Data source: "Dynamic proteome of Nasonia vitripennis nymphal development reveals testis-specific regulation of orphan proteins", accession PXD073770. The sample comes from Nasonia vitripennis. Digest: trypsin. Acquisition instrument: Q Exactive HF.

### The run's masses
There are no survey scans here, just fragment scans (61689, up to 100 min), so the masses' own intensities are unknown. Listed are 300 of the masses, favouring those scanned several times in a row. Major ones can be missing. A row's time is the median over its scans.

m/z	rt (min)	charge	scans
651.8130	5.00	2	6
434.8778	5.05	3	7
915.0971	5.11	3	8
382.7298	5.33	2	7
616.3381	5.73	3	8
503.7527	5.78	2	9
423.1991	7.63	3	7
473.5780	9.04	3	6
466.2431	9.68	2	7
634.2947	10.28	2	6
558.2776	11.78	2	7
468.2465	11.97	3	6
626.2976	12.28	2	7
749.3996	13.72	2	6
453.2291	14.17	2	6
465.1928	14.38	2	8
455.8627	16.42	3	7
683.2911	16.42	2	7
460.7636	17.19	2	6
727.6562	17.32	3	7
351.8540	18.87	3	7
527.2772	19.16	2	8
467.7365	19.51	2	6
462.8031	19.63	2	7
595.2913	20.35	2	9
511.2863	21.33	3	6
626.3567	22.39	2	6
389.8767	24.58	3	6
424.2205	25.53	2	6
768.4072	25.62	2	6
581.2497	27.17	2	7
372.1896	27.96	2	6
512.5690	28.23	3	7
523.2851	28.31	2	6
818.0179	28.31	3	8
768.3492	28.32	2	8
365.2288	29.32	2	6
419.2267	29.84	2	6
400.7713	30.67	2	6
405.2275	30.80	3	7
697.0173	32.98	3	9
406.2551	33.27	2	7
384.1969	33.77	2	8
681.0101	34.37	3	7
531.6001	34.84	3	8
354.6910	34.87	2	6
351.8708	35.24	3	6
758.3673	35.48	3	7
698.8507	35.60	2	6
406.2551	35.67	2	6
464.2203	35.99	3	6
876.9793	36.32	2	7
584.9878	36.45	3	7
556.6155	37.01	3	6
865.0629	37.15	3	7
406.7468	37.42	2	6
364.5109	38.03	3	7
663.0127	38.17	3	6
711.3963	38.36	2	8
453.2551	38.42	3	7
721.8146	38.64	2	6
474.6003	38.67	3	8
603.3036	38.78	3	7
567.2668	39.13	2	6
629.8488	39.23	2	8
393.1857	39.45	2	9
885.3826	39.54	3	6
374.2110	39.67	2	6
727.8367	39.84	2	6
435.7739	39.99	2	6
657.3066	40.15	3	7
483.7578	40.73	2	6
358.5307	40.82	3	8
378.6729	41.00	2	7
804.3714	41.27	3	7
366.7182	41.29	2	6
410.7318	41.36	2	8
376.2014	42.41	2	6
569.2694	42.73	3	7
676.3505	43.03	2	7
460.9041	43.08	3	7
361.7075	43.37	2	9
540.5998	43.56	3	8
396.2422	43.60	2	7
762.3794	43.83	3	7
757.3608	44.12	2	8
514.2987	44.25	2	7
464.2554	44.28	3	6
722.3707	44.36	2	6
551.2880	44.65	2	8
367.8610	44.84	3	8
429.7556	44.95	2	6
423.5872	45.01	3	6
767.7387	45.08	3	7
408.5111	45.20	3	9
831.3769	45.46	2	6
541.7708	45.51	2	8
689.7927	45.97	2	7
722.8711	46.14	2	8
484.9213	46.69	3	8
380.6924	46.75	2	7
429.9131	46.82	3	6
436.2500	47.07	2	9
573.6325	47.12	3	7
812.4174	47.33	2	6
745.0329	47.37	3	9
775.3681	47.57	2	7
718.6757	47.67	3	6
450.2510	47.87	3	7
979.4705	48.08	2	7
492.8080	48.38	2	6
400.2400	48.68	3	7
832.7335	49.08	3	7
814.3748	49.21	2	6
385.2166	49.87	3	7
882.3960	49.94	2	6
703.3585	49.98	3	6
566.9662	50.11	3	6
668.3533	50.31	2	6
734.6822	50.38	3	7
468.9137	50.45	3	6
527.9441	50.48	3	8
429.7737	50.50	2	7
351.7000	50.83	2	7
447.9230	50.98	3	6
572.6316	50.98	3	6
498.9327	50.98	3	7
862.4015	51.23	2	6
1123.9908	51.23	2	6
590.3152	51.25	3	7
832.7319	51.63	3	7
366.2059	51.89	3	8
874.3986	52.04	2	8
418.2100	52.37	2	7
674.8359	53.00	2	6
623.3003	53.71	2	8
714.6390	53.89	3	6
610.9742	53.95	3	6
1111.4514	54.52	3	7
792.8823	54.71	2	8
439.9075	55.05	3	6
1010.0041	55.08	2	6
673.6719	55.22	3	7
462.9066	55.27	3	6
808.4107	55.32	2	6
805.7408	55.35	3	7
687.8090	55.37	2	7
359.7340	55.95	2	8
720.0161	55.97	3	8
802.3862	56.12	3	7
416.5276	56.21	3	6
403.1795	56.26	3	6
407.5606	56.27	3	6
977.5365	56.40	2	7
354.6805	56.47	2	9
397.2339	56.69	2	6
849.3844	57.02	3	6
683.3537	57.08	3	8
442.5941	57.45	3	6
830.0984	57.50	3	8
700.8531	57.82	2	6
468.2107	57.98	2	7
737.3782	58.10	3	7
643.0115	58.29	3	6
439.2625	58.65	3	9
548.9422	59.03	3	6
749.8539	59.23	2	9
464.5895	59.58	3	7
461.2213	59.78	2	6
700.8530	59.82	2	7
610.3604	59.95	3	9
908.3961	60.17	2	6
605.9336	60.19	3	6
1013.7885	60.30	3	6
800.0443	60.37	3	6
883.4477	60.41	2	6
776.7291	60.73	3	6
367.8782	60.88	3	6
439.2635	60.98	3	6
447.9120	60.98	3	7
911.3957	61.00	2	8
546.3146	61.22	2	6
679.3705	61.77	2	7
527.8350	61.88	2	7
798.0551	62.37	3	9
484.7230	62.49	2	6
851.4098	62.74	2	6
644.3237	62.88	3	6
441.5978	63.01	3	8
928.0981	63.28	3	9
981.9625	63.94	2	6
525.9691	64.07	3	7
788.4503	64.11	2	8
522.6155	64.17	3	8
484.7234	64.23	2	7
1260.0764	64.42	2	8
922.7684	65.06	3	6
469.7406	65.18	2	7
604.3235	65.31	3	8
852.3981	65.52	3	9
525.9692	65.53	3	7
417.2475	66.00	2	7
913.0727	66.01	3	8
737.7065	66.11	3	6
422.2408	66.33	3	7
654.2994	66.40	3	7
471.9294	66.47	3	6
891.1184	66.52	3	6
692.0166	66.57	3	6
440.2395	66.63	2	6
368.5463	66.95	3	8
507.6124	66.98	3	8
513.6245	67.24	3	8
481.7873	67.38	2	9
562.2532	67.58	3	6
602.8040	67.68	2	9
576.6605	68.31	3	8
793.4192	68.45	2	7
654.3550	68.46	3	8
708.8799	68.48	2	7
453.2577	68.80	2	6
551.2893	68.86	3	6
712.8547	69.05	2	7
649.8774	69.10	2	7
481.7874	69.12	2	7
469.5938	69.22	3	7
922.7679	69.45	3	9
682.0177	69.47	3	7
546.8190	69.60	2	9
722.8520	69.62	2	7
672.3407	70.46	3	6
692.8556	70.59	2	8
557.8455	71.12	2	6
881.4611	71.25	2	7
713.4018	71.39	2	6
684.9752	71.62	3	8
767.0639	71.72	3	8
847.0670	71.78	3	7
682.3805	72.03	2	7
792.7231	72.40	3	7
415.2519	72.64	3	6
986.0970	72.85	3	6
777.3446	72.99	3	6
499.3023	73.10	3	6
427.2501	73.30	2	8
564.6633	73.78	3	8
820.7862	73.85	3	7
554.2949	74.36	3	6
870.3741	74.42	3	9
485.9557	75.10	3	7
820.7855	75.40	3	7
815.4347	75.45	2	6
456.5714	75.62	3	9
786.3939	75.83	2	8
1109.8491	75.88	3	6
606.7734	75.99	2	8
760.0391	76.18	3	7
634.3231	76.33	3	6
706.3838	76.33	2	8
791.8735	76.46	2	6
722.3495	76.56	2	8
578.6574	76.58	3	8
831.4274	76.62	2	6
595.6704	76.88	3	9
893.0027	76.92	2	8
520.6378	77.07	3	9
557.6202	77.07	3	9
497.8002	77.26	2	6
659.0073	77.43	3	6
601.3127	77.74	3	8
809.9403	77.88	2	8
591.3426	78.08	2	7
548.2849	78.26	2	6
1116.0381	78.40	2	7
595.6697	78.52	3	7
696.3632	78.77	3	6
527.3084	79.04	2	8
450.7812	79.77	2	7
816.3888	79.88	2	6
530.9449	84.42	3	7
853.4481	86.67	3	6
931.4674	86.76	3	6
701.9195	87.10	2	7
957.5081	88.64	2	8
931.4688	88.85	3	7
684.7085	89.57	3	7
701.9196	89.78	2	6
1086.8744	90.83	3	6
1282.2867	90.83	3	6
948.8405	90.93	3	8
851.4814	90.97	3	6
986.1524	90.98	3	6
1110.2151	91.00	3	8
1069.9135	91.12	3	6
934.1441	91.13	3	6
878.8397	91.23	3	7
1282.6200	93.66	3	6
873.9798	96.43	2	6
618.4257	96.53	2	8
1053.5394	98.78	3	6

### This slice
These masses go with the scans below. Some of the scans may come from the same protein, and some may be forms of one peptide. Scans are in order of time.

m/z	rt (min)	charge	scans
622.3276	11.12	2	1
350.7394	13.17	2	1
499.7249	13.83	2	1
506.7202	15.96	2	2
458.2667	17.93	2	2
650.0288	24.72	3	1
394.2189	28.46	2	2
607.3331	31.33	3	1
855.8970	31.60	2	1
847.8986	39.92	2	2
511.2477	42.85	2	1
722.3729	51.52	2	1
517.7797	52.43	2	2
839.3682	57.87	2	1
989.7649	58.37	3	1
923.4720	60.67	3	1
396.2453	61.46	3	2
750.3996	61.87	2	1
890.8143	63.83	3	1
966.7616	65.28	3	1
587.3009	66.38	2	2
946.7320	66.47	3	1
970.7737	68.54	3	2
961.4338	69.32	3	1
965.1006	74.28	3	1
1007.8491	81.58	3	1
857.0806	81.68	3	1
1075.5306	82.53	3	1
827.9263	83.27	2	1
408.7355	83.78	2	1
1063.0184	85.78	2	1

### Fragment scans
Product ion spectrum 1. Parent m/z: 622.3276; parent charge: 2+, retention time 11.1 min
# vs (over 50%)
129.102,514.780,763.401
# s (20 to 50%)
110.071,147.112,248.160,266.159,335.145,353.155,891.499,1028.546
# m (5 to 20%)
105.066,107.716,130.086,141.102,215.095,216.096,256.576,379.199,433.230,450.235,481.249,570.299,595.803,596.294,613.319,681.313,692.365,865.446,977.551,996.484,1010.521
Candidates, best first:
#1 SQHKAEIAMTK | 0.99
Explained peaks: 147.11 -> y(1)+; 248.16 -> y(2)+; 379.20 -> y(3)+; 450.24 -> y(4)+; 692.37 -> y(6)+; 763.40 -> y(7)+; 891.50 -> y(8)+; 1028.55 -> y(9)+; 514.78 -> y(9)++; 216.10 -> b(2)+; 353.16 -> b(3)+; 481.25 -> b(4)+; 865.45 -> b(8)+; 433.23 -> b(8)++; 996.48 -> b(9)+; 129.10 -> y(1)-H2O+; 130.09 -> y(1)-NH3+; 570.30 -> y(10)-NH3++; 335.15 -> b(3)-H2O+; 613.32 -> precursor-H2O++; 266.16 -> HK internal; 110.07 -> H immonium

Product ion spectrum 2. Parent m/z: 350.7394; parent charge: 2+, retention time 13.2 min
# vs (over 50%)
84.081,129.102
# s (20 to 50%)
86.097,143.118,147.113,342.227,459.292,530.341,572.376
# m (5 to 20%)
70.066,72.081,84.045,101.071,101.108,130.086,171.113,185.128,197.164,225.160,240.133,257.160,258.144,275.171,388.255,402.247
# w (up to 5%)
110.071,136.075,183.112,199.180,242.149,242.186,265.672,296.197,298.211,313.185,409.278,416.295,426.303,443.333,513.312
Candidates, best first:
#1 KLAAGLK | 0.85
#2 KIAAGLK | 0.15
The sequence fits with Ile and with Leu.
Explained peaks (best match): 147.11 -> y(1)+; 388.26 -> y(4)+; 459.29 -> y(5)+; 572.38 -> y(6)+; 242.19 -> b(2)+; 129.10 -> y(1)-H2O+; 130.09 -> y(1)-NH3+; 225.16 -> b(2)-NH3+; 296.20 -> b(3)-NH3+; 101.11 -> a(1)+; 342.23 -> precursor-NH3++; 242.15 -> AGL internal; 313.19 -> LAAG internal; 84.08 -> K-NH3 immonium; 86.10 -> L/I immonium

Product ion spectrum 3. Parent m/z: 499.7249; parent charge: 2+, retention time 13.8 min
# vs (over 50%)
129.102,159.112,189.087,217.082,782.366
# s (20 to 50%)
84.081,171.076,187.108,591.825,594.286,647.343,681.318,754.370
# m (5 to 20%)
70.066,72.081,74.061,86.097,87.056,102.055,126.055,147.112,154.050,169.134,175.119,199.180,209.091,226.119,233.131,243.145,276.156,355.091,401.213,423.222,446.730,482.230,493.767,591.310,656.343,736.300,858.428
Candidates, best first:
#1 SETSGNFEK | 0.99
Explained peaks: 147.11 -> y(1)+; 276.16 -> y(2)+; 423.22 -> y(3)+; 594.29 -> y(5)+; 681.32 -> y(6)+; 782.37 -> y(7)+; 217.08 -> b(2)+; 129.10 -> y(1)-H2O+; 189.09 -> a(2)+; 74.06 -> T immonium; 84.08 -> K-NH3 immonium; 87.06 -> N immonium; 102.06 -> E immonium

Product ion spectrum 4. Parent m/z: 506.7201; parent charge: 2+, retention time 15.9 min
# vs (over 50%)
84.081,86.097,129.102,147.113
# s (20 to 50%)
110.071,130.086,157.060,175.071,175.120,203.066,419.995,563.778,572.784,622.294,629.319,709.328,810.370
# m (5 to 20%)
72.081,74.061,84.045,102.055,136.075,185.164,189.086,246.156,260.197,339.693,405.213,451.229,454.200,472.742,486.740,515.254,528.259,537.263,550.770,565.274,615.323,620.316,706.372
Candidates, best first:
#1 SDTSGNFER | 0.99
Explained peaks: 175.12 -> y(1)+; 451.23 -> y(3)+; 565.27 -> y(4)+; 622.29 -> y(5)+; 709.33 -> y(6)+; 810.37 -> y(7)+; 203.07 -> b(2)+; 454.20 -> y(8)-H2O++; 175.07 -> a(2)+; 74.06 -> T immonium; 84.05 -> E-H2O immonium; 102.06 -> E immonium

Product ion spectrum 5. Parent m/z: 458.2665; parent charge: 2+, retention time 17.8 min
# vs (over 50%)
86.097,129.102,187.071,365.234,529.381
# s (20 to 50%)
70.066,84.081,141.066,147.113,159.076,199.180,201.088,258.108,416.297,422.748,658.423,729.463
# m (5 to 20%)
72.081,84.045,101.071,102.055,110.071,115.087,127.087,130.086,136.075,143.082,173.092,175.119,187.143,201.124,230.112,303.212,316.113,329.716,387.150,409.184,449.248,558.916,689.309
Candidates, best first:
#1 ADAEILRK | 0.99
Explained peaks: 147.11 -> y(1)+; 303.21 -> y(2)+; 416.30 -> y(3)+; 529.38 -> y(4)+; 658.42 -> y(5)+; 329.72 -> y(5)++; 729.46 -> y(6)+; 365.23 -> y(6)++; 422.75 -> y(7)++; 187.07 -> b(2)+; 258.11 -> b(3)+; 387.15 -> b(4)+; 129.10 -> y(1)-H2O+; 130.09 -> y(1)-NH3+; 159.08 -> a(2)+; 230.11 -> a(3)+; 173.09 -> AE-CO internal; 201.09 -> AE internal; 316.11 -> DAE internal; 84.05 -> E-H2O immonium; 84.08 -> K-NH3 immonium; 86.10 -> L/I immonium; 102.06 -> E immonium

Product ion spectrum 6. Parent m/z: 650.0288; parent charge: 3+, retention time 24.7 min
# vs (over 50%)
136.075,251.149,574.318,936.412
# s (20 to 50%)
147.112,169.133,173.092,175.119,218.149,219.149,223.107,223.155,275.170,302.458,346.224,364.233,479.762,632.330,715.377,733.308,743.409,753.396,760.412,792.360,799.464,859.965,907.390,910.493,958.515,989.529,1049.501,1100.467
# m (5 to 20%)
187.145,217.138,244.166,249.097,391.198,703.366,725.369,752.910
Candidates, best first:
#1 KTTIVSKDEFPKPGTTAK | 0.90
Explained peaks: 147.11 -> y(1)+; 218.15 -> y(2)+; 574.32 -> y(6)+; 799.46 -> y(8)+; 703.37 -> y(13)++; 859.97 -> y(16)++; 910.49 -> y(17)++

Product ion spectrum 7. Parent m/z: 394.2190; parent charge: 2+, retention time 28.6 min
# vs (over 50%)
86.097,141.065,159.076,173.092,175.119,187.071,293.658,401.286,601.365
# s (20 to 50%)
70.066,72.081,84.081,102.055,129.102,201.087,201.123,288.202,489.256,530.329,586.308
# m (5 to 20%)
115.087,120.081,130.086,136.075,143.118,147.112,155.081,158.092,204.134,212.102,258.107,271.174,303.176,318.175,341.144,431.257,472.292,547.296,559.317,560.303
Relative to scan 5, the neutral mass is about 128.10 Da lighter. Shared peaks include that scan's b(2)+ and b(3)+. Shifted by that mass: that scan's y(2)+ to 175.12 (y(1)+ here), y(3)+ to 288.20 (y(2)+ here), y(4)+ to 401.29 (y(3)+ here), y(5)+ to 530.33 (y(4)+ here), y(6)+ to 601.37 (y(5)+ here).
Candidates, best first:
#1 ADAEILR | 0.99
Explained peaks: 175.12 -> y(1)+; 288.20 -> y(2)+; 401.29 -> y(3)+; 530.33 -> y(4)+; 601.37 -> y(5)+; 187.07 -> b(2)+; 258.11 -> b(3)+; 158.09 -> y(1)-NH3+; 271.17 -> y(2)-NH3+; 159.08 -> a(2)+; 86.10 -> L/I immonium; 102.06 -> E immonium

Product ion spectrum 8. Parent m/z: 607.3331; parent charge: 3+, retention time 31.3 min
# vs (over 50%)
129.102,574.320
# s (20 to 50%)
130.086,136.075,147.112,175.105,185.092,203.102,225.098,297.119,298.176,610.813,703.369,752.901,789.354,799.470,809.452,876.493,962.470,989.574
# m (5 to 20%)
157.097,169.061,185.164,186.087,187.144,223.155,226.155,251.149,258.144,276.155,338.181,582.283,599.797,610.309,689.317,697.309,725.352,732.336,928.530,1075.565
Relative to scan 6, this peptide measures about 128.09 Da lighter. Recurring here: that scan's y(1)+, y(6)+, y(8)+ and y(13)++.
Candidates, best first:
#1 TTIVSKDEFPKPGTTAK | 0.90
Explained peaks: 147.11 -> y(1)+; 574.32 -> y(6)+; 799.47 -> y(8)+; 1075.57 -> y(10)+; 703.37 -> y(13)++; 752.90 -> y(14)++; 809.45 -> y(15)++; 203.10 -> b(2)+; 129.10 -> y(1)-H2O+; 130.09 -> y(1)-NH3+; 928.53 -> y(9)-H2O+; 185.09 -> b(2)-H2O+; 298.18 -> b(3)-H2O+; 175.11 -> a(2)+; 226.16 -> PK internal

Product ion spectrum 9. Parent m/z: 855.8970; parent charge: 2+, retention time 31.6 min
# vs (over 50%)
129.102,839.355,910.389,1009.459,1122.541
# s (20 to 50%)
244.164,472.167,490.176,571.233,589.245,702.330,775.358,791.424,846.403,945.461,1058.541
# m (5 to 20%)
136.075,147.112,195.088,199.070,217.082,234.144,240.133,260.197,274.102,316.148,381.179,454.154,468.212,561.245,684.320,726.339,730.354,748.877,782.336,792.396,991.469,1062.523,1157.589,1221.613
Candidates, best first:
#1 SGESEVIVAGGQESM(+15.99)SK | 0.98
Explained peaks: 147.11 -> y(1)+; 234.14 -> y(2)+; 381.18 -> y(3)+; 468.21 -> y(4)+; 782.34 -> y(7)+; 839.36 -> y(8)+; 910.39 -> y(9)+; 1009.46 -> y(10)+; 1122.54 -> y(11)+; 1221.61 -> y(12)+; 274.10 -> b(3)+; 490.18 -> b(5)+; 589.25 -> b(6)+; 702.33 -> b(7)+; 129.10 -> y(1)-H2O+; 945.46 -> y(10)-CH4SO+; 1058.54 -> y(11)-CH4SO+; 775.36 -> y(15)-NH3++; 472.17 -> b(5)-H2O+; 571.23 -> b(6)-H2O+; 684.32 -> b(7)-H2O+; 199.07 -> ES-H2O internal; 217.08 -> ES internal; 316.15 -> SEV internal

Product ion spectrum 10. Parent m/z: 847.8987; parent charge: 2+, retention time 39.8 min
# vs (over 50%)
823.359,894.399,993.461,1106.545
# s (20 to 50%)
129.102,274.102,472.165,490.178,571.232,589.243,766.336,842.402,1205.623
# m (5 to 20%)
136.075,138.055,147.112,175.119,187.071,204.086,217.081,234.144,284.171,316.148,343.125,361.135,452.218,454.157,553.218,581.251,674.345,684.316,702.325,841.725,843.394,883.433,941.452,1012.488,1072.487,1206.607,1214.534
Against scan 9, the neutral mass is about 16.00 Da lighter. Shared peaks include that scan's b(3)+, b(5)+, b(6)+, b(7)+, y(1)+ and y(2)+. Moved by the same mass: scan 9's y(4)+ to 452.22, y(7)+ to 766.34, y(8)+ to 823.36, y(9)+ to 894.40, y(10)+ to 993.46.
Candidates, best first:
#1 SGESEVIVAGGQESMSK | 0.99
Explained peaks: 147.11 -> y(1)+; 234.14 -> y(2)+; 452.22 -> y(4)+; 581.25 -> y(5)+; 766.34 -> y(7)+; 823.36 -> y(8)+; 894.40 -> y(9)+; 993.46 -> y(10)+; 1106.55 -> y(11)+; 1205.62 -> y(12)+; 274.10 -> b(3)+; 361.14 -> b(4)+; 490.18 -> b(5)+; 589.24 -> b(6)+; 702.33 -> b(7)+; 129.10 -> y(1)-H2O+; 343.13 -> b(4)-H2O+; 472.17 -> b(5)-H2O+; 571.23 -> b(6)-H2O+; 684.32 -> b(7)-H2O+; 187.07 -> GE internal; 217.08 -> ES internal; 316.15 -> SEV internal

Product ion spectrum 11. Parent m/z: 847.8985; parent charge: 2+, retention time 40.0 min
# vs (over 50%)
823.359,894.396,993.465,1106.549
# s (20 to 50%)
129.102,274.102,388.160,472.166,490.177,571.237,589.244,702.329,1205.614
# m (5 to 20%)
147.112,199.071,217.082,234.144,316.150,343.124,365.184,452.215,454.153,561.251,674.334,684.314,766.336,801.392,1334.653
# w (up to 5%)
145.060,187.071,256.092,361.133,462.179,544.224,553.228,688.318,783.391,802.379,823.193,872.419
Same precursor as scan 10 and at about the same time. Recurring here: scan 10's y(2)+, y(4)+, y(7)+, y(8)+, y(9)+, y(10)+, y(11)+ and y(12)+.
Candidates, best first:
#1 SGESEVIVAGGQESMSK | 0.99
Explained peaks: 147.11 -> y(1)+; 234.14 -> y(2)+; 365.18 -> y(3)+; 452.22 -> y(4)+; 766.34 -> y(7)+; 823.36 -> y(8)+; 894.40 -> y(9)+; 993.47 -> y(10)+; 1106.55 -> y(11)+; 1205.61 -> y(12)+; 1334.65 -> y(13)+; 145.06 -> b(2)+; 274.10 -> b(3)+; 361.13 -> b(4)+; 490.18 -> b(5)+; 589.24 -> b(6)+; 702.33 -> b(7)+; 801.39 -> b(8)+; 129.10 -> y(1)-H2O+; 256.09 -> b(3)-H2O+; 343.12 -> b(4)-H2O+; 472.17 -> b(5)-H2O+; 571.24 -> b(6)-H2O+; 684.31 -> b(7)-H2O+; 783.39 -> b(8)-H2O+; 462.18 -> a(5)+; 561.25 -> a(6)+; 674.33 -> a(7)+; 187.07 -> GE internal; 199.07 -> ES-H2O internal; 217.08 -> ES internal; 316.15 -> SEV internal

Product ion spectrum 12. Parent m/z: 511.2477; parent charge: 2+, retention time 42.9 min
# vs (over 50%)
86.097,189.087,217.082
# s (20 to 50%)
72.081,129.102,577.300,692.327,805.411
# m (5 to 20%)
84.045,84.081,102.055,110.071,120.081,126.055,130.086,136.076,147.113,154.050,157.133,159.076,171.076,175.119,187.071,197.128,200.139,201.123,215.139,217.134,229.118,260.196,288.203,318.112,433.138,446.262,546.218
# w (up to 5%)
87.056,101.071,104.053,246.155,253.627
Candidates, best first:
#1 SEIDMGEIK | 0.99
Explained peaks: 147.11 -> y(1)+; 260.20 -> y(2)+; 446.26 -> y(4)+; 577.30 -> y(5)+; 692.33 -> y(6)+; 805.41 -> y(7)+; 217.08 -> b(2)+; 129.10 -> y(1)-H2O+; 130.09 -> y(1)-NH3+; 189.09 -> a(2)+; 159.08 -> GE-CO internal; 187.07 -> GE internal; 201.12 -> ID-CO internal; 229.12 -> ID internal; 318.11 -> MGE internal; 433.14 -> DMGE internal; 84.05 -> E-H2O immonium; 84.08 -> K-NH3 immonium; 86.10 -> L/I immonium; 102.06 -> E immonium; 104.05 -> M immonium

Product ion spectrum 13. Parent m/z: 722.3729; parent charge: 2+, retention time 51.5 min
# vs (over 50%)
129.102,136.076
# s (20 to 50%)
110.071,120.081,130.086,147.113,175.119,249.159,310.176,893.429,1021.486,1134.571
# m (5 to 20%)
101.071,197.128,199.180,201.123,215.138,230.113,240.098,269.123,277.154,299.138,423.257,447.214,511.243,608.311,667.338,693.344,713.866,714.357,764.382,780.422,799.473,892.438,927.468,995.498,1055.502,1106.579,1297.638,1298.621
Candidates, best first:
#1 NRAGFFAEQLYK | 0.99
Explained peaks: 147.11 -> y(1)+; 310.18 -> y(2)+; 423.26 -> y(3)+; 693.34 -> b(6)+; 764.38 -> b(7)+; 893.43 -> b(8)+; 447.21 -> b(8)++; 1021.49 -> b(9)+; 511.24 -> b(9)++; 1134.57 -> b(10)+; 1297.64 -> b(11)+; 129.10 -> y(1)-H2O+; 130.09 -> y(1)-NH3+; 1106.58 -> a(10)+; 713.87 -> precursor-NH3++; 249.16 -> LY-CO internal; 277.15 -> LY internal; 101.07 -> Q immonium; 120.08 -> F immonium; 136.08 -> Y immonium

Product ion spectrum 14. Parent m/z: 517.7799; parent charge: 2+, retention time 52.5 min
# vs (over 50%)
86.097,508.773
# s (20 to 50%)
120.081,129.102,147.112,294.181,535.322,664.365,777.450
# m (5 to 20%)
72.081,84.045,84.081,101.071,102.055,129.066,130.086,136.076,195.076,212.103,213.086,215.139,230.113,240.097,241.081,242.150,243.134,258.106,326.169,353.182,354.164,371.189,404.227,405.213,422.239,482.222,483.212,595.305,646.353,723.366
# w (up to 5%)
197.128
Candidates, best first:
#1 QEIEIQFK | 0.99
Explained peaks: 147.11 -> y(1)+; 294.18 -> y(2)+; 422.24 -> y(3)+; 535.32 -> y(4)+; 664.37 -> y(5)+; 777.45 -> y(6)+; 258.11 -> b(2)+; 371.19 -> b(3)+; 129.10 -> y(1)-H2O+; 130.09 -> y(1)-NH3+; 404.23 -> y(3)-H2O+; 405.21 -> y(3)-NH3+; 646.35 -> y(5)-H2O+; 240.10 -> b(2)-H2O+; 241.08 -> b(2)-NH3+; 353.18 -> b(3)-H2O+; 354.16 -> b(3)-NH3+; 482.22 -> b(4)-H2O+; 483.21 -> b(4)-NH3+; 595.31 -> b(5)-H2O+; 723.37 -> b(6)-H2O+; 101.07 -> a(1)+; 230.11 -> a(2)+; 508.77 -> precursor-H2O++; 215.14 -> EI-CO internal; 242.15 -> IQ internal; 243.13 -> EI internal; 84.05 -> E-H2O immonium; 84.08 -> K-NH3 immonium; 86.10 -> L/I immonium; 102.06 -> E immonium; 120.08 -> F immonium

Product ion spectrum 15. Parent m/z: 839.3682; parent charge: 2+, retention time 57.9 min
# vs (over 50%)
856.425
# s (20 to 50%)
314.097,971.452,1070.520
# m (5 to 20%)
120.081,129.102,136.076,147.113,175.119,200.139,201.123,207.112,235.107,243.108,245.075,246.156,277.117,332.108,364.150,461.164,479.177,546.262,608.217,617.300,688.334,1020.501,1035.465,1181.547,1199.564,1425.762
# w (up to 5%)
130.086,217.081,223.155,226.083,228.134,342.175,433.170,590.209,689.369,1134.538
Candidates, best first:
#1 DESFEVDPAAAANDAR | 0.99
Explained peaks: 175.12 -> y(1)+; 246.16 -> y(2)+; 546.26 -> y(5)+; 617.30 -> y(6)+; 688.33 -> y(7)+; 856.43 -> y(9)+; 971.45 -> y(10)+; 1070.52 -> y(11)+; 1199.56 -> y(12)+; 245.08 -> b(2)+; 332.11 -> b(3)+; 479.18 -> b(4)+; 608.22 -> b(5)+; 1181.55 -> y(12)-H2O+; 314.10 -> b(3)-H2O+; 461.16 -> b(4)-H2O+; 590.21 -> b(5)-H2O+; 217.08 -> a(2)+; 207.11 -> SF-CO internal; 235.11 -> SF internal; 277.12 -> FE internal; 364.15 -> ESF internal; 120.08 -> F immonium

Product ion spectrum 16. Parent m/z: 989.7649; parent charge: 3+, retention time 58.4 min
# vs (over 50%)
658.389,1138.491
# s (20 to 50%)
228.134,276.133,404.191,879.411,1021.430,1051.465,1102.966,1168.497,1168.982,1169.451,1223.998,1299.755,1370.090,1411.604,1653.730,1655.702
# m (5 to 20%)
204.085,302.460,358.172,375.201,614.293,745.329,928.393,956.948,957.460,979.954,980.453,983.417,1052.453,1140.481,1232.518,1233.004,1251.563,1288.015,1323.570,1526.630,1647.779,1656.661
Candidates, best first:
#1 QVFQQMYGESLEDC(+57.02)ISGDC(+57.02)SGHYKK selected as M+1 | 0.95
Explained peaks: 879.41 -> y(7)+; 1051.47 -> y(9)+; 1138.49 -> y(10)+; 1251.56 -> y(11)+; 1411.60 -> y(12)+; 1526.63 -> y(13)+; 1655.70 -> y(14)+; 928.39 -> y(16)++; 1021.43 -> y(18)++; 1102.97 -> y(19)++; 1168.50 -> y(20)++; 1232.52 -> y(21)++; 1370.09 -> y(23)++; 228.13 -> b(2)+; 375.20 -> b(3)+; 1224.00 -> y(21)-NH3++; 1288.02 -> y(22)-NH3++; 358.17 -> b(3)-NH3+; 614.29 -> b(5)-NH3+; 745.33 -> b(6)-NH3+; 983.42 -> precursor-H2O+++; 276.13 -> FQ internal; 404.19 -> FQQ internal

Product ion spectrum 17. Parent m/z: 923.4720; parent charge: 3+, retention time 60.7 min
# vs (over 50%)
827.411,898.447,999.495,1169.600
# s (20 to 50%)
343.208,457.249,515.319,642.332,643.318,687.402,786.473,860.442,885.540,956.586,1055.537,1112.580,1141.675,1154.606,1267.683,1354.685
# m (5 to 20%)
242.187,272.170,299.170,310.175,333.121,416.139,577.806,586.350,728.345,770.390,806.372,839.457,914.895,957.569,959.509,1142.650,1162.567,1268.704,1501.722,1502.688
Candidates, best first:
#1 ANLKPTDVSEVIM(+15.99)GQGLTAGQGQNPAR | 0.99
Explained peaks: 343.21 -> y(3)+; 457.25 -> y(4)+; 642.33 -> y(6)+; 770.39 -> y(7)+; 827.41 -> y(8)+; 898.45 -> y(9)+; 999.50 -> y(10)+; 1112.58 -> y(11)+; 1169.60 -> y(12)+; 1354.69 -> y(14)+; 1501.72 -> y(15)+; 299.17 -> b(3)+; 839.46 -> b(8)+; 1055.54 -> b(10)+; 1154.61 -> b(11)+; 577.81 -> b(11)++; 1267.68 -> b(12)+; 1162.57 -> y(23)-H2O++; 242.19 -> LK internal; 333.12 -> M(+15.99)GQ internal
Likely co-fragmented peptide: ISLKPPGM(+15.99)DNLTESQGQAVVTAPISAK (3+, m/z 923.48): 515.32 -> y(5)+; 687.40 -> y(7)+; 786.47 -> y(8)+; 885.54 -> y(9)+

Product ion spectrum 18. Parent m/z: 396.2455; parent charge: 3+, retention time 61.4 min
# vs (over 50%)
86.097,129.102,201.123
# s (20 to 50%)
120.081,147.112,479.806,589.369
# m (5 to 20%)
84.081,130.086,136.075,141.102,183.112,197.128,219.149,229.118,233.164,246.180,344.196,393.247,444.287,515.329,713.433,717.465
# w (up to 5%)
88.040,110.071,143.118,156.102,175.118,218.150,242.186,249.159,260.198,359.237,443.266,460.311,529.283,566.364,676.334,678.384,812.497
Candidates, best first:
#1 DLAGLKPVFVK | 0.99
Explained peaks: 147.11 -> y(1)+; 246.18 -> y(2)+; 393.25 -> y(3)+; 197.13 -> y(3)++; 589.37 -> y(5)+; 717.47 -> y(6)+; 359.24 -> y(6)++; 444.29 -> y(8)++; 479.81 -> y(9)++; 229.12 -> b(2)+; 129.10 -> y(1)-H2O+; 130.09 -> y(1)-NH3+; 678.38 -> b(7)-NH3+; 88.04 -> a(1)+; 201.12 -> a(2)+; 242.19 -> LK internal; 344.20 -> PVF internal; 443.27 -> PVFV internal; 84.08 -> K-NH3 immonium; 86.10 -> L/I immonium; 120.08 -> F immonium

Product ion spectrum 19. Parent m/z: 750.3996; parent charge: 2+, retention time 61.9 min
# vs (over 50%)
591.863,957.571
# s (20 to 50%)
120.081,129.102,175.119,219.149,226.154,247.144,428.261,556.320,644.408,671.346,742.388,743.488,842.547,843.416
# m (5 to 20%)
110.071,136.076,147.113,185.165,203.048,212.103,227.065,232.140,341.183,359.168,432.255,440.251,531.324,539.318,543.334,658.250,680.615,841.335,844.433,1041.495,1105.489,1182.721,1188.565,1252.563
Candidates, best first:
#1 (+42.01)-C(+57.02)DPKDVVIVSAVR | 0.99
Explained peaks: 175.12 -> y(1)+; 432.26 -> y(4)+; 531.32 -> y(5)+; 644.41 -> y(6)+; 842.55 -> y(8)+; 957.57 -> y(9)+; 543.33 -> y(10)++; 1182.72 -> y(11)+; 591.86 -> y(11)++; 203.05 -> b(1)+; 658.25 -> b(5)+; 341.18 -> DPK internal; 440.25 -> PKDV internal; 539.32 -> PKDVV internal
Likely co-fragmented peptide: VFFDM(+15.99)TADGAPVGR (2+, m/z 749.85): 232.14 -> y(2)+; 247.14 -> b(2)+; 428.26 -> y(4)+; 556.32 -> y(6)+; 671.35 -> y(7)+; 742.39 -> y(8)+; 1105.49 -> y(11)+; 1252.56 -> y(12)+

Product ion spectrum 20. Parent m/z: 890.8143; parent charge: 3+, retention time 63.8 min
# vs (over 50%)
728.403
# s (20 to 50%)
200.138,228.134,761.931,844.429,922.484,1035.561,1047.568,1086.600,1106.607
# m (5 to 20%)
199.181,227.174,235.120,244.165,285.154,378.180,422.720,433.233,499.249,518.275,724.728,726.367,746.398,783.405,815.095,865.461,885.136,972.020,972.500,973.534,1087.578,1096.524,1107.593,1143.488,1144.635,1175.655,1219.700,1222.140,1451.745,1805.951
Candidates, best first:
#1 NLGVDPEKVNISGGAIALGHPIGASGAR | 0.90
Explained peaks: 518.28 -> y(6)+; 728.40 -> y(8)+; 865.46 -> y(9)+; 433.23 -> y(9)++; 922.48 -> y(10)+; 1035.56 -> y(11)+; 1106.61 -> y(12)+; 1219.70 -> y(13)+; 746.40 -> y(17)++; 973.53 -> y(21)++; 1086.60 -> y(23)++; 1222.14 -> y(26)++; 228.13 -> b(2)+; 285.15 -> b(3)+; 499.25 -> b(5)+; 1451.75 -> b(15)+; 726.37 -> b(15)++; 1805.95 -> b(19)+; 972.02 -> b(20)++; 200.14 -> a(2)+; 885.14 -> precursor-NH3+++; 235.12 -> HP internal

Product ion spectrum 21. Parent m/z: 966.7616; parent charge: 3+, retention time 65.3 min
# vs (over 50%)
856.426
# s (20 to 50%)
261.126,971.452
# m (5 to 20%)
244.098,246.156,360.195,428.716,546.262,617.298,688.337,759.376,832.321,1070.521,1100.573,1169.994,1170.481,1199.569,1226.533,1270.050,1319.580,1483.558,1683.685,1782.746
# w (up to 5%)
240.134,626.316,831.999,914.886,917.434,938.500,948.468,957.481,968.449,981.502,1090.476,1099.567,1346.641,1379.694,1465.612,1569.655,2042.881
Compared with scan 15, the neutral mass is about 1220.54 Da heavier. The peaks in common include that scan's y(2)+, y(5)+, y(6)+, y(7)+, y(9)+, y(10)+, y(11)+ and y(12)+. Moved by the same mass: scan 15's b(2)+ to 1465.61 (b(12)+ here).
Candidates, best first:
#1 LM(+15.99)VSLC(+57.02)C(+57.02)ANRDESFEVDPAAAANDAR | 0.99
Explained peaks: 246.16 -> y(2)+; 546.26 -> y(5)+; 617.30 -> y(6)+; 688.34 -> y(7)+; 759.38 -> y(8)+; 856.43 -> y(9)+; 428.72 -> y(9)++; 971.45 -> y(10)+; 1070.52 -> y(11)+; 1199.57 -> y(12)+; 1346.64 -> y(13)+; 1169.99 -> y(21)++; 1226.53 -> y(22)++; 1270.05 -> y(23)++; 1319.58 -> y(24)++; 261.13 -> b(2)+; 360.20 -> b(3)+; 1465.61 -> b(12)+; 914.89 -> b(15)++; 240.13 -> PAA internal

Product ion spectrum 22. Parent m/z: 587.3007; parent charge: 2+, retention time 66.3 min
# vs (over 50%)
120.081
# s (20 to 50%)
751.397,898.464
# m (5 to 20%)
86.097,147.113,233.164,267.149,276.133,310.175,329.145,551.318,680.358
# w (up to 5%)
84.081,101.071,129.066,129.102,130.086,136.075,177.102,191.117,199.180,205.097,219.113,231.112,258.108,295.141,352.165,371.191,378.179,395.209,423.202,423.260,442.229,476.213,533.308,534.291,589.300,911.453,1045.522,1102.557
Compared with scan 13, the neutral mass is about 270.14 Da lighter. The peaks in common include scan 13's y(1)+, y(2)+ and y(3)+. Moved by the same mass: scan 13's b(6)+ to 423.20 (b(4)+ here).
Candidates, best first:
#1 AGFFAEQLYK | 0.99
Explained peaks: 147.11 -> y(1)+; 310.18 -> y(2)+; 423.26 -> y(3)+; 551.32 -> y(4)+; 680.36 -> y(5)+; 751.40 -> y(6)+; 898.46 -> y(7)+; 1102.56 -> y(9)+; 129.07 -> b(2)+; 276.13 -> b(3)+; 423.20 -> b(4)+; 129.10 -> y(1)-H2O+; 130.09 -> y(1)-NH3+; 533.31 -> y(4)-H2O+; 534.29 -> y(4)-NH3+; 101.07 -> a(2)+; 395.21 -> a(4)+; 177.10 -> GF-CO internal; 191.12 -> FA-CO internal; 205.10 -> GF internal; 219.11 -> FA internal; 258.11 -> EQ internal; 267.15 -> FF-CO internal; 295.14 -> FF internal; 329.15 -> AEQ internal; 352.17 -> GFF internal; 371.19 -> EQL internal; 442.23 -> AEQL internal; 476.21 -> FAEQ internal; 84.08 -> K-NH3 immonium; 86.10 -> L/I immonium; 120.08 -> F immonium; 136.08 -> Y immonium

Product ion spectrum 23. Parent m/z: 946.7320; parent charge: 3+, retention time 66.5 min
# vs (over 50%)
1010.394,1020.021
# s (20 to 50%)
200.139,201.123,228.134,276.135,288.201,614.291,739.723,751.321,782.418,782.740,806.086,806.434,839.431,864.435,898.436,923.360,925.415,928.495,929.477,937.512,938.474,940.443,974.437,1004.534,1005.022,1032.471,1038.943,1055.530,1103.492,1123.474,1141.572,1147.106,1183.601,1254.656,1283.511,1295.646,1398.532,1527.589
Candidates, best first:
#1 QVFQQMYGESLEDC(+57.02)ISGDC(+57.02)SGHYK | 0.90
Explained peaks: 751.32 -> y(6)+; 923.36 -> y(8)+; 1010.39 -> y(9)+; 1123.47 -> y(10)+; 1283.51 -> y(11)+; 1398.53 -> y(12)+; 1527.59 -> y(13)+; 228.13 -> b(2)+; 925.42 -> b(7)+; 614.29 -> b(5)-NH3+; 200.14 -> a(2)+

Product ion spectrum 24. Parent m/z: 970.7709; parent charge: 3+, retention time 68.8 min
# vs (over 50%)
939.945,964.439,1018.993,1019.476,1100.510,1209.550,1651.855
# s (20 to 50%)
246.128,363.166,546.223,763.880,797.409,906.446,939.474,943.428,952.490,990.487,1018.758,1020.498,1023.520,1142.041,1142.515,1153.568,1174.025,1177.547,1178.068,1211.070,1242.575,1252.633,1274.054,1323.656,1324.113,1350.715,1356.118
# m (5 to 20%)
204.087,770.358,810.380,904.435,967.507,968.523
Candidates, best first:
#1 QAYEAM(+15.99)YGTPLEEELRSDTSGNFER selected as M+1 | 0.90
Explained peaks: 810.38 -> y(7)+; 770.36 -> y(13)++; 939.95 -> y(16)++; 990.49 -> y(17)++; 1018.99 -> y(18)++; 1100.51 -> y(19)++; 1174.03 -> y(20)++; 1209.55 -> y(21)++; 1274.05 -> y(22)++; 363.17 -> b(3)+; 1177.55 -> y(21)-CH4SO++; 546.22 -> b(5)-NH3+; 964.44 -> precursor-H2O+++

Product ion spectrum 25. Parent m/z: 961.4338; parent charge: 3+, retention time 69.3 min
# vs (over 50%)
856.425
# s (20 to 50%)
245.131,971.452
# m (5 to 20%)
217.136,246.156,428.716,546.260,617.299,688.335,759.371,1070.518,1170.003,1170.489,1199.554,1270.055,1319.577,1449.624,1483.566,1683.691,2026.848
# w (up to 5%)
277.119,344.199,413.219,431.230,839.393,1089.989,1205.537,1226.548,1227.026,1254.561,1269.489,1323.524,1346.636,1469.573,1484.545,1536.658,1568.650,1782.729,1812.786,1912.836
Against scan 21, the neutral mass is about 15.98 Da lighter. Shared peaks include that scan's y(9)++, y(10)+, y(11)+, y(12)+, y(13)+, y(21)++, y(23)++ and y(24)++. Moved by the same mass: scan 21's b(12)+ to 1449.62.
Candidates, best first:
#1 LMVSLC(+57.02)C(+57.02)ANRDESFEVDPAAAANDAR | 0.99
Explained peaks: 246.16 -> y(2)+; 546.26 -> y(5)+; 617.30 -> y(6)+; 688.34 -> y(7)+; 759.37 -> y(8)+; 856.43 -> y(9)+; 428.72 -> y(9)++; 971.45 -> y(10)+; 1070.52 -> y(11)+; 1199.55 -> y(12)+; 1346.64 -> y(13)+; 1089.99 -> y(20)++; 1170.00 -> y(21)++; 1270.06 -> y(23)++; 1319.58 -> y(24)++; 245.13 -> b(2)+; 344.20 -> b(3)+; 431.23 -> b(4)+; 1449.62 -> b(12)+; 1536.66 -> b(13)+; 1812.79 -> b(15)+; 2026.85 -> b(17)+; 839.39 -> y(9)-NH3+; 413.22 -> b(4)-H2O+; 217.14 -> a(2)+; 277.12 -> FE internal

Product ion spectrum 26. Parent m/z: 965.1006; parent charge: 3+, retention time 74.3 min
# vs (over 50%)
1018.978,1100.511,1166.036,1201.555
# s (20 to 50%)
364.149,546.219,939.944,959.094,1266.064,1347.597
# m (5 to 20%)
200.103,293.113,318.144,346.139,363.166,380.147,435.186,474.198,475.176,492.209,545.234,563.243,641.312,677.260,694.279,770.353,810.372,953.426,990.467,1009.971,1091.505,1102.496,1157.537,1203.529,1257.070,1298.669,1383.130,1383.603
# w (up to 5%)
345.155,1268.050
Candidates, best first:
#1 QAYEAMYGTPLEEELRSDTSGNFER | 0.99
Explained peaks: 810.37 -> y(7)+; 641.31 -> y(11)++; 770.35 -> y(13)++; 939.94 -> y(16)++; 990.47 -> y(17)++; 1018.98 -> y(18)++; 1100.51 -> y(19)++; 1166.04 -> y(20)++; 1201.56 -> y(21)++; 1266.06 -> y(22)++; 1347.60 -> y(23)++; 1383.13 -> y(24)++; 200.10 -> b(2)+; 363.17 -> b(3)+; 492.21 -> b(4)+; 563.24 -> b(5)+; 694.28 -> b(6)+; 1009.97 -> y(18)-H2O++; 1091.51 -> y(19)-H2O++; 1257.07 -> y(22)-H2O++; 345.16 -> b(3)-H2O+; 346.14 -> b(3)-NH3+; 474.20 -> b(4)-H2O+; 475.18 -> b(4)-NH3+; 545.23 -> b(5)-H2O+; 546.22 -> b(5)-NH3+; 677.26 -> b(6)-NH3+; 959.09 -> precursor-H2O+++; 293.11 -> YE internal; 364.15 -> AYE internal; 435.19 -> AYEA internal

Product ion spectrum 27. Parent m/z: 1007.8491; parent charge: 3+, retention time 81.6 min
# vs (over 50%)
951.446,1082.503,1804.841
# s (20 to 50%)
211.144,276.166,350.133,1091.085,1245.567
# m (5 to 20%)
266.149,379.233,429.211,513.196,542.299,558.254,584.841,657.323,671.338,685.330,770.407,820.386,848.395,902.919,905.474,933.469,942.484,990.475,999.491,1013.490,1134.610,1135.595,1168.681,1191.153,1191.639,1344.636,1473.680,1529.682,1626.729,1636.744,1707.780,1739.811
Candidates, best first:
#1 (+42.01)-SYGYQLSPTVVAAPDFDPRADAEILRK | 0.90
Explained peaks: 1168.68 -> y(10)+; 584.84 -> y(10)++; 942.48 -> y(17)++; 1091.09 -> y(20)++; 1134.61 -> y(21)++; 1191.15 -> y(22)++; 350.13 -> b(3)+; 513.20 -> b(4)+

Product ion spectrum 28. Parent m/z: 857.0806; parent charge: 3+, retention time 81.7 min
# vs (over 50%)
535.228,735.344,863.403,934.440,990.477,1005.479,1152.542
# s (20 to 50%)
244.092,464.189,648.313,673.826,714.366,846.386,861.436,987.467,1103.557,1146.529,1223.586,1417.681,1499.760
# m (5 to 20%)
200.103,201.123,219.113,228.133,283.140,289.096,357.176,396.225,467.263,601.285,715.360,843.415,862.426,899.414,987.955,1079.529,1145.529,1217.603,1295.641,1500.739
Candidates, best first:
#1 KEEVDLFELNEAFAAQSIAC(+57.02)ER | 0.99
Explained peaks: 464.19 -> y(3)+; 535.23 -> y(4)+; 648.31 -> y(5)+; 735.34 -> y(6)+; 863.40 -> y(7)+; 934.44 -> y(8)+; 1005.48 -> y(9)+; 1152.54 -> y(10)+; 1223.59 -> y(11)+; 601.29 -> b(5)+; 714.37 -> b(6)+; 861.44 -> b(7)+; 990.48 -> b(8)+; 1103.56 -> b(9)+; 1217.60 -> b(10)+; 673.83 -> b(11)++; 1417.68 -> b(12)+; 987.47 -> y(9)-H2O+; 843.42 -> b(7)-H2O+; 200.10 -> AQ internal; 201.12 -> SI internal; 219.11 -> AF internal; 228.13 -> LN internal; 244.09 -> NE internal; 357.18 -> ELN internal

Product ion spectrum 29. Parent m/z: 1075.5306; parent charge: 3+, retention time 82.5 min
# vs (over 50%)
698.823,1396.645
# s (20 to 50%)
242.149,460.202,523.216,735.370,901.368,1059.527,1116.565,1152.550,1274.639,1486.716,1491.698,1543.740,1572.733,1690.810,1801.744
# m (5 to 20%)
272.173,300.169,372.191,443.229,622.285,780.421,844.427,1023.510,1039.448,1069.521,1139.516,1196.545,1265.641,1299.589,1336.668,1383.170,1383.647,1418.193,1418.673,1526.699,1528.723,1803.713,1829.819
Candidates, best first:
#1 QIFAEYQNITGHDIEQAIENEFSGDVKK selected as M+1 | 0.85
Explained peaks: 780.42 -> y(7)+; 1023.51 -> y(9)+; 1152.55 -> y(10)+; 1336.67 -> y(12)+; 1491.70 -> y(26)++; 242.15 -> b(2)+; 372.19 -> b(3)-NH3+; 443.23 -> b(4)-NH3+; 1069.52 -> precursor-NH3+++

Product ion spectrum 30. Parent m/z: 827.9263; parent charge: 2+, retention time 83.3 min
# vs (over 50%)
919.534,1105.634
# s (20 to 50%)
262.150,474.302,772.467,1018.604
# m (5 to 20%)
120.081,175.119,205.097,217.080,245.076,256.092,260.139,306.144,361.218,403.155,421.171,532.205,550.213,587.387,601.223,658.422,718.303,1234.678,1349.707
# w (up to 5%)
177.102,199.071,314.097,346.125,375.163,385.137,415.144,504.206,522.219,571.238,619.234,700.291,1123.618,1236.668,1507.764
Candidates, best first:
#1 FGTDESVFNAILVSR | 0.99
Explained peaks: 175.12 -> y(1)+; 262.15 -> y(2)+; 361.22 -> y(3)+; 474.30 -> y(4)+; 587.39 -> y(5)+; 658.42 -> y(6)+; 772.47 -> y(7)+; 919.53 -> y(8)+; 1018.60 -> y(9)+; 1105.63 -> y(10)+; 1234.68 -> y(11)+; 1349.71 -> y(12)+; 1507.76 -> y(14)+; 205.10 -> b(2)+; 306.14 -> b(3)+; 421.17 -> b(4)+; 550.21 -> b(5)+; 532.21 -> b(5)-H2O+; 619.23 -> b(6)-H2O+; 718.30 -> b(7)-H2O+; 177.10 -> a(2)+; 522.22 -> a(5)+; 199.07 -> TD-H2O internal; 217.08 -> TD internal; 245.08 -> DE internal; 346.13 -> TDE internal; 120.08 -> F immonium

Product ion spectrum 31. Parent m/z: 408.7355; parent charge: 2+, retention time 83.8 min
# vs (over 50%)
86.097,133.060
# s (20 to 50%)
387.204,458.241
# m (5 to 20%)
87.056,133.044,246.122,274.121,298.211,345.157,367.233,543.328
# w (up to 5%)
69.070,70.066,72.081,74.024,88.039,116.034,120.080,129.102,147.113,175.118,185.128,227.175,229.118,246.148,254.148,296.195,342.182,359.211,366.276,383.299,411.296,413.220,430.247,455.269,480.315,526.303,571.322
Candidates, best first:
#1 C(+57.02)LLALIN | 0.98
Explained peaks: 133.06 -> y(1)+; 274.12 -> b(2)+; 387.20 -> b(3)+; 458.24 -> b(4)+; 571.32 -> b(5)+; 116.03 -> y(1)-NH3+; 229.12 -> y(2)-NH3+; 133.04 -> a(1)+; 359.21 -> a(3)+; 430.25 -> a(4)+; 543.33 -> a(5)+; 185.13 -> LA internal; 227.18 -> LL internal; 298.21 -> LLA internal; 411.30 -> LLAL internal; 86.10 -> L/I immonium; 87.06 -> N immonium

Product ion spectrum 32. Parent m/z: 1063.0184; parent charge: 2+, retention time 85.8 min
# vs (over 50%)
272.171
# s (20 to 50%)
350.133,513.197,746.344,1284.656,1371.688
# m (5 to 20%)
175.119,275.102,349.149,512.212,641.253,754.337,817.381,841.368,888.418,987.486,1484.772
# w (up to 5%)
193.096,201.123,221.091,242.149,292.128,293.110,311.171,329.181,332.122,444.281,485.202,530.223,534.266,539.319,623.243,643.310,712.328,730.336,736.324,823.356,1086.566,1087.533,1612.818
Against scan 27, this peptide measures about 896.50 Da lighter. Shared peaks include scan 27's b(3)+ and b(4)+. Moved by the same mass: that scan's y(10)+ to 272.17 (y(2)+ here).
Candidates, best first:
#1 (+42.01)-SYGYQLSPTVVAAPDFDPR | 0.99
Explained peaks: 175.12 -> y(1)+; 272.17 -> y(2)+; 534.27 -> y(4)+; 746.34 -> y(6)+; 817.38 -> y(7)+; 888.42 -> y(8)+; 987.49 -> y(9)+; 1284.66 -> y(12)+; 1371.69 -> y(13)+; 1484.77 -> y(14)+; 1612.82 -> y(15)+; 293.11 -> b(2)+; 350.13 -> b(3)+; 513.20 -> b(4)+; 641.25 -> b(5)+; 754.34 -> b(6)+; 841.37 -> b(7)+; 275.10 -> b(2)-H2O+; 332.12 -> b(3)-H2O+; 623.24 -> b(5)-H2O+; 736.32 -> b(6)-H2O+; 823.36 -> b(7)-H2O+; 485.20 -> a(4)+; 193.10 -> YG-CO internal; 201.12 -> LS internal; 221.09 -> YG internal; 242.15 -> QL internal; 292.13 -> YQ internal; 311.17 -> QLS-H2O internal; 329.18 -> QLS internal; 349.15 -> GYQ internal; 512.21 -> YGYQ internal; 539.32 -> PTVVAA internal

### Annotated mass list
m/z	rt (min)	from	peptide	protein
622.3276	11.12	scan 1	SQHKAEIAMTK	Uncharacterized protein (A0A7M7G7D5)
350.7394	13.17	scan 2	KLAAGLK	Medium-chain acyl-CoA ligase ACSF2, mitochondrial (A0A7M7G6I5)
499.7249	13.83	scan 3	SETSGNFEK	Annexin (A0A7M7QYZ1)
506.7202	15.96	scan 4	SDTSGNFER	Annexin (A0A7M7QYZ1)
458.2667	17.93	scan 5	ADAEILRK	Annexin (A0A7M7QYZ1)
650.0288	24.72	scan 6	KTTIVSKDEFPKPGTTAK	Uncharacterized protein (A0A7M7G7D5)
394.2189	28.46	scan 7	ADAEILR	Annexin (A0A7M7QYZ1)
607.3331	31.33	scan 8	TTIVSKDEFPKPGTTAK	Uncharacterized protein (A0A7M7G7D5)
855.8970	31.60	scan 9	SGESEVIVAGGQESM(+15.99)SK	Uncharacterized protein (A0A7M7G7D5)
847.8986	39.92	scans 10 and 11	SGESEVIVAGGQESMSK	Uncharacterized protein (A0A7M7G7D5)
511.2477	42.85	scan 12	SEIDMGEIK	Annexin (A0A7M7QYZ1)
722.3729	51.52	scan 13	NRAGFFAEQLYK	Annexin (A0A7M7QYZ1)
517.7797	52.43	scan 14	QEIEIQFK	Annexin (A0A7M7QYZ1)
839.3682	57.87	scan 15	DESFEVDPAAAANDAR	Annexin (A0A7M7QYZ1)
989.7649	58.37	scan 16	QVFQQMYGESLEDC(+57.02)ISGDC(+57.02)SGHYKK selected as M+1	Annexin (A0A7M7QYZ1)
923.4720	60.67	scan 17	ANLKPTDVSEVIM(+15.99)GQGLTAGQGQNPAR	Uncharacterized protein (A0A7M7G7D5)
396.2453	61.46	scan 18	DLAGLKPVFVK	Uncharacterized protein (A0A7M7G7D5)
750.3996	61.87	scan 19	(+42.01)-C(+57.02)DPKDVVIVSAVR	Uncharacterized protein (A0A7M7G7D5)
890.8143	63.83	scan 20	NLGVDPEKVNISGGAIALGHPIGASGAR	Uncharacterized protein (A0A7M7G7D5)
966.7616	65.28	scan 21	LM(+15.99)VSLC(+57.02)C(+57.02)ANRDESFEVDPAAAANDAR	Annexin (A0A7M7QYZ1)
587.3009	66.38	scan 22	AGFFAEQLYK	Annexin (A0A7M7QYZ1)
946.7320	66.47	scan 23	QVFQQMYGESLEDC(+57.02)ISGDC(+57.02)SGHYK	Annexin (A0A7M7QYZ1)
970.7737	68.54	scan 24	QAYEAM(+15.99)YGTPLEEELRSDTSGNFER selected as M+1	Annexin (A0A7M7QYZ1)
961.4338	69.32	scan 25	LMVSLC(+57.02)C(+57.02)ANRDESFEVDPAAAANDAR	Annexin (A0A7M7QYZ1)
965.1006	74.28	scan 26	QAYEAMYGTPLEEELRSDTSGNFER	Annexin (A0A7M7QYZ1)
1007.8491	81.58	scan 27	(+42.01)-SYGYQLSPTVVAAPDFDPRADAEILRK	Annexin (A0A7M7QYZ1)
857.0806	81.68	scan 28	KEEVDLFELNEAFAAQSIAC(+57.02)ER	Uncharacterized protein (A0A7M7G7D5)
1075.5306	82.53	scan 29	QIFAEYQNITGHDIEQAIENEFSGDVKK selected as M+1	Annexin (A0A7M7QYZ1)
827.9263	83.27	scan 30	FGTDESVFNAILVSR	Annexin (A0A7M7QYZ1)
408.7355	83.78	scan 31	C(+57.02)LLALIN	Annexin (A0A7M7QYZ1)
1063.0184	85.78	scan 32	(+42.01)-SYGYQLSPTVVAAPDFDPR	Annexin (A0A7M7QYZ1)

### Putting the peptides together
- Scans 1, 6, 8, 9, 10, 11, 17, 18, 19, 20 and 28: 9 peptides of Uncharacterized protein (100123392, A0A7M7G7D5). These scans cover residues 2-14, 44-70, 107-123, 184-194, 211-239 and 309-358 of its 394 residues.
- Scans 3, 4, 5, 7, 12, 13, 14, 15, 16, 21, 22, 23, 24, 25, 26, 27, 29, 30, 31 and 32: 18 peptides of Annexin (A0A7M7QYZ1). These scans cover residues 2-28, 53-60, 73-81, 129-179, 189-203, 210-237, 248-259 and 279-319 of its 319 residues.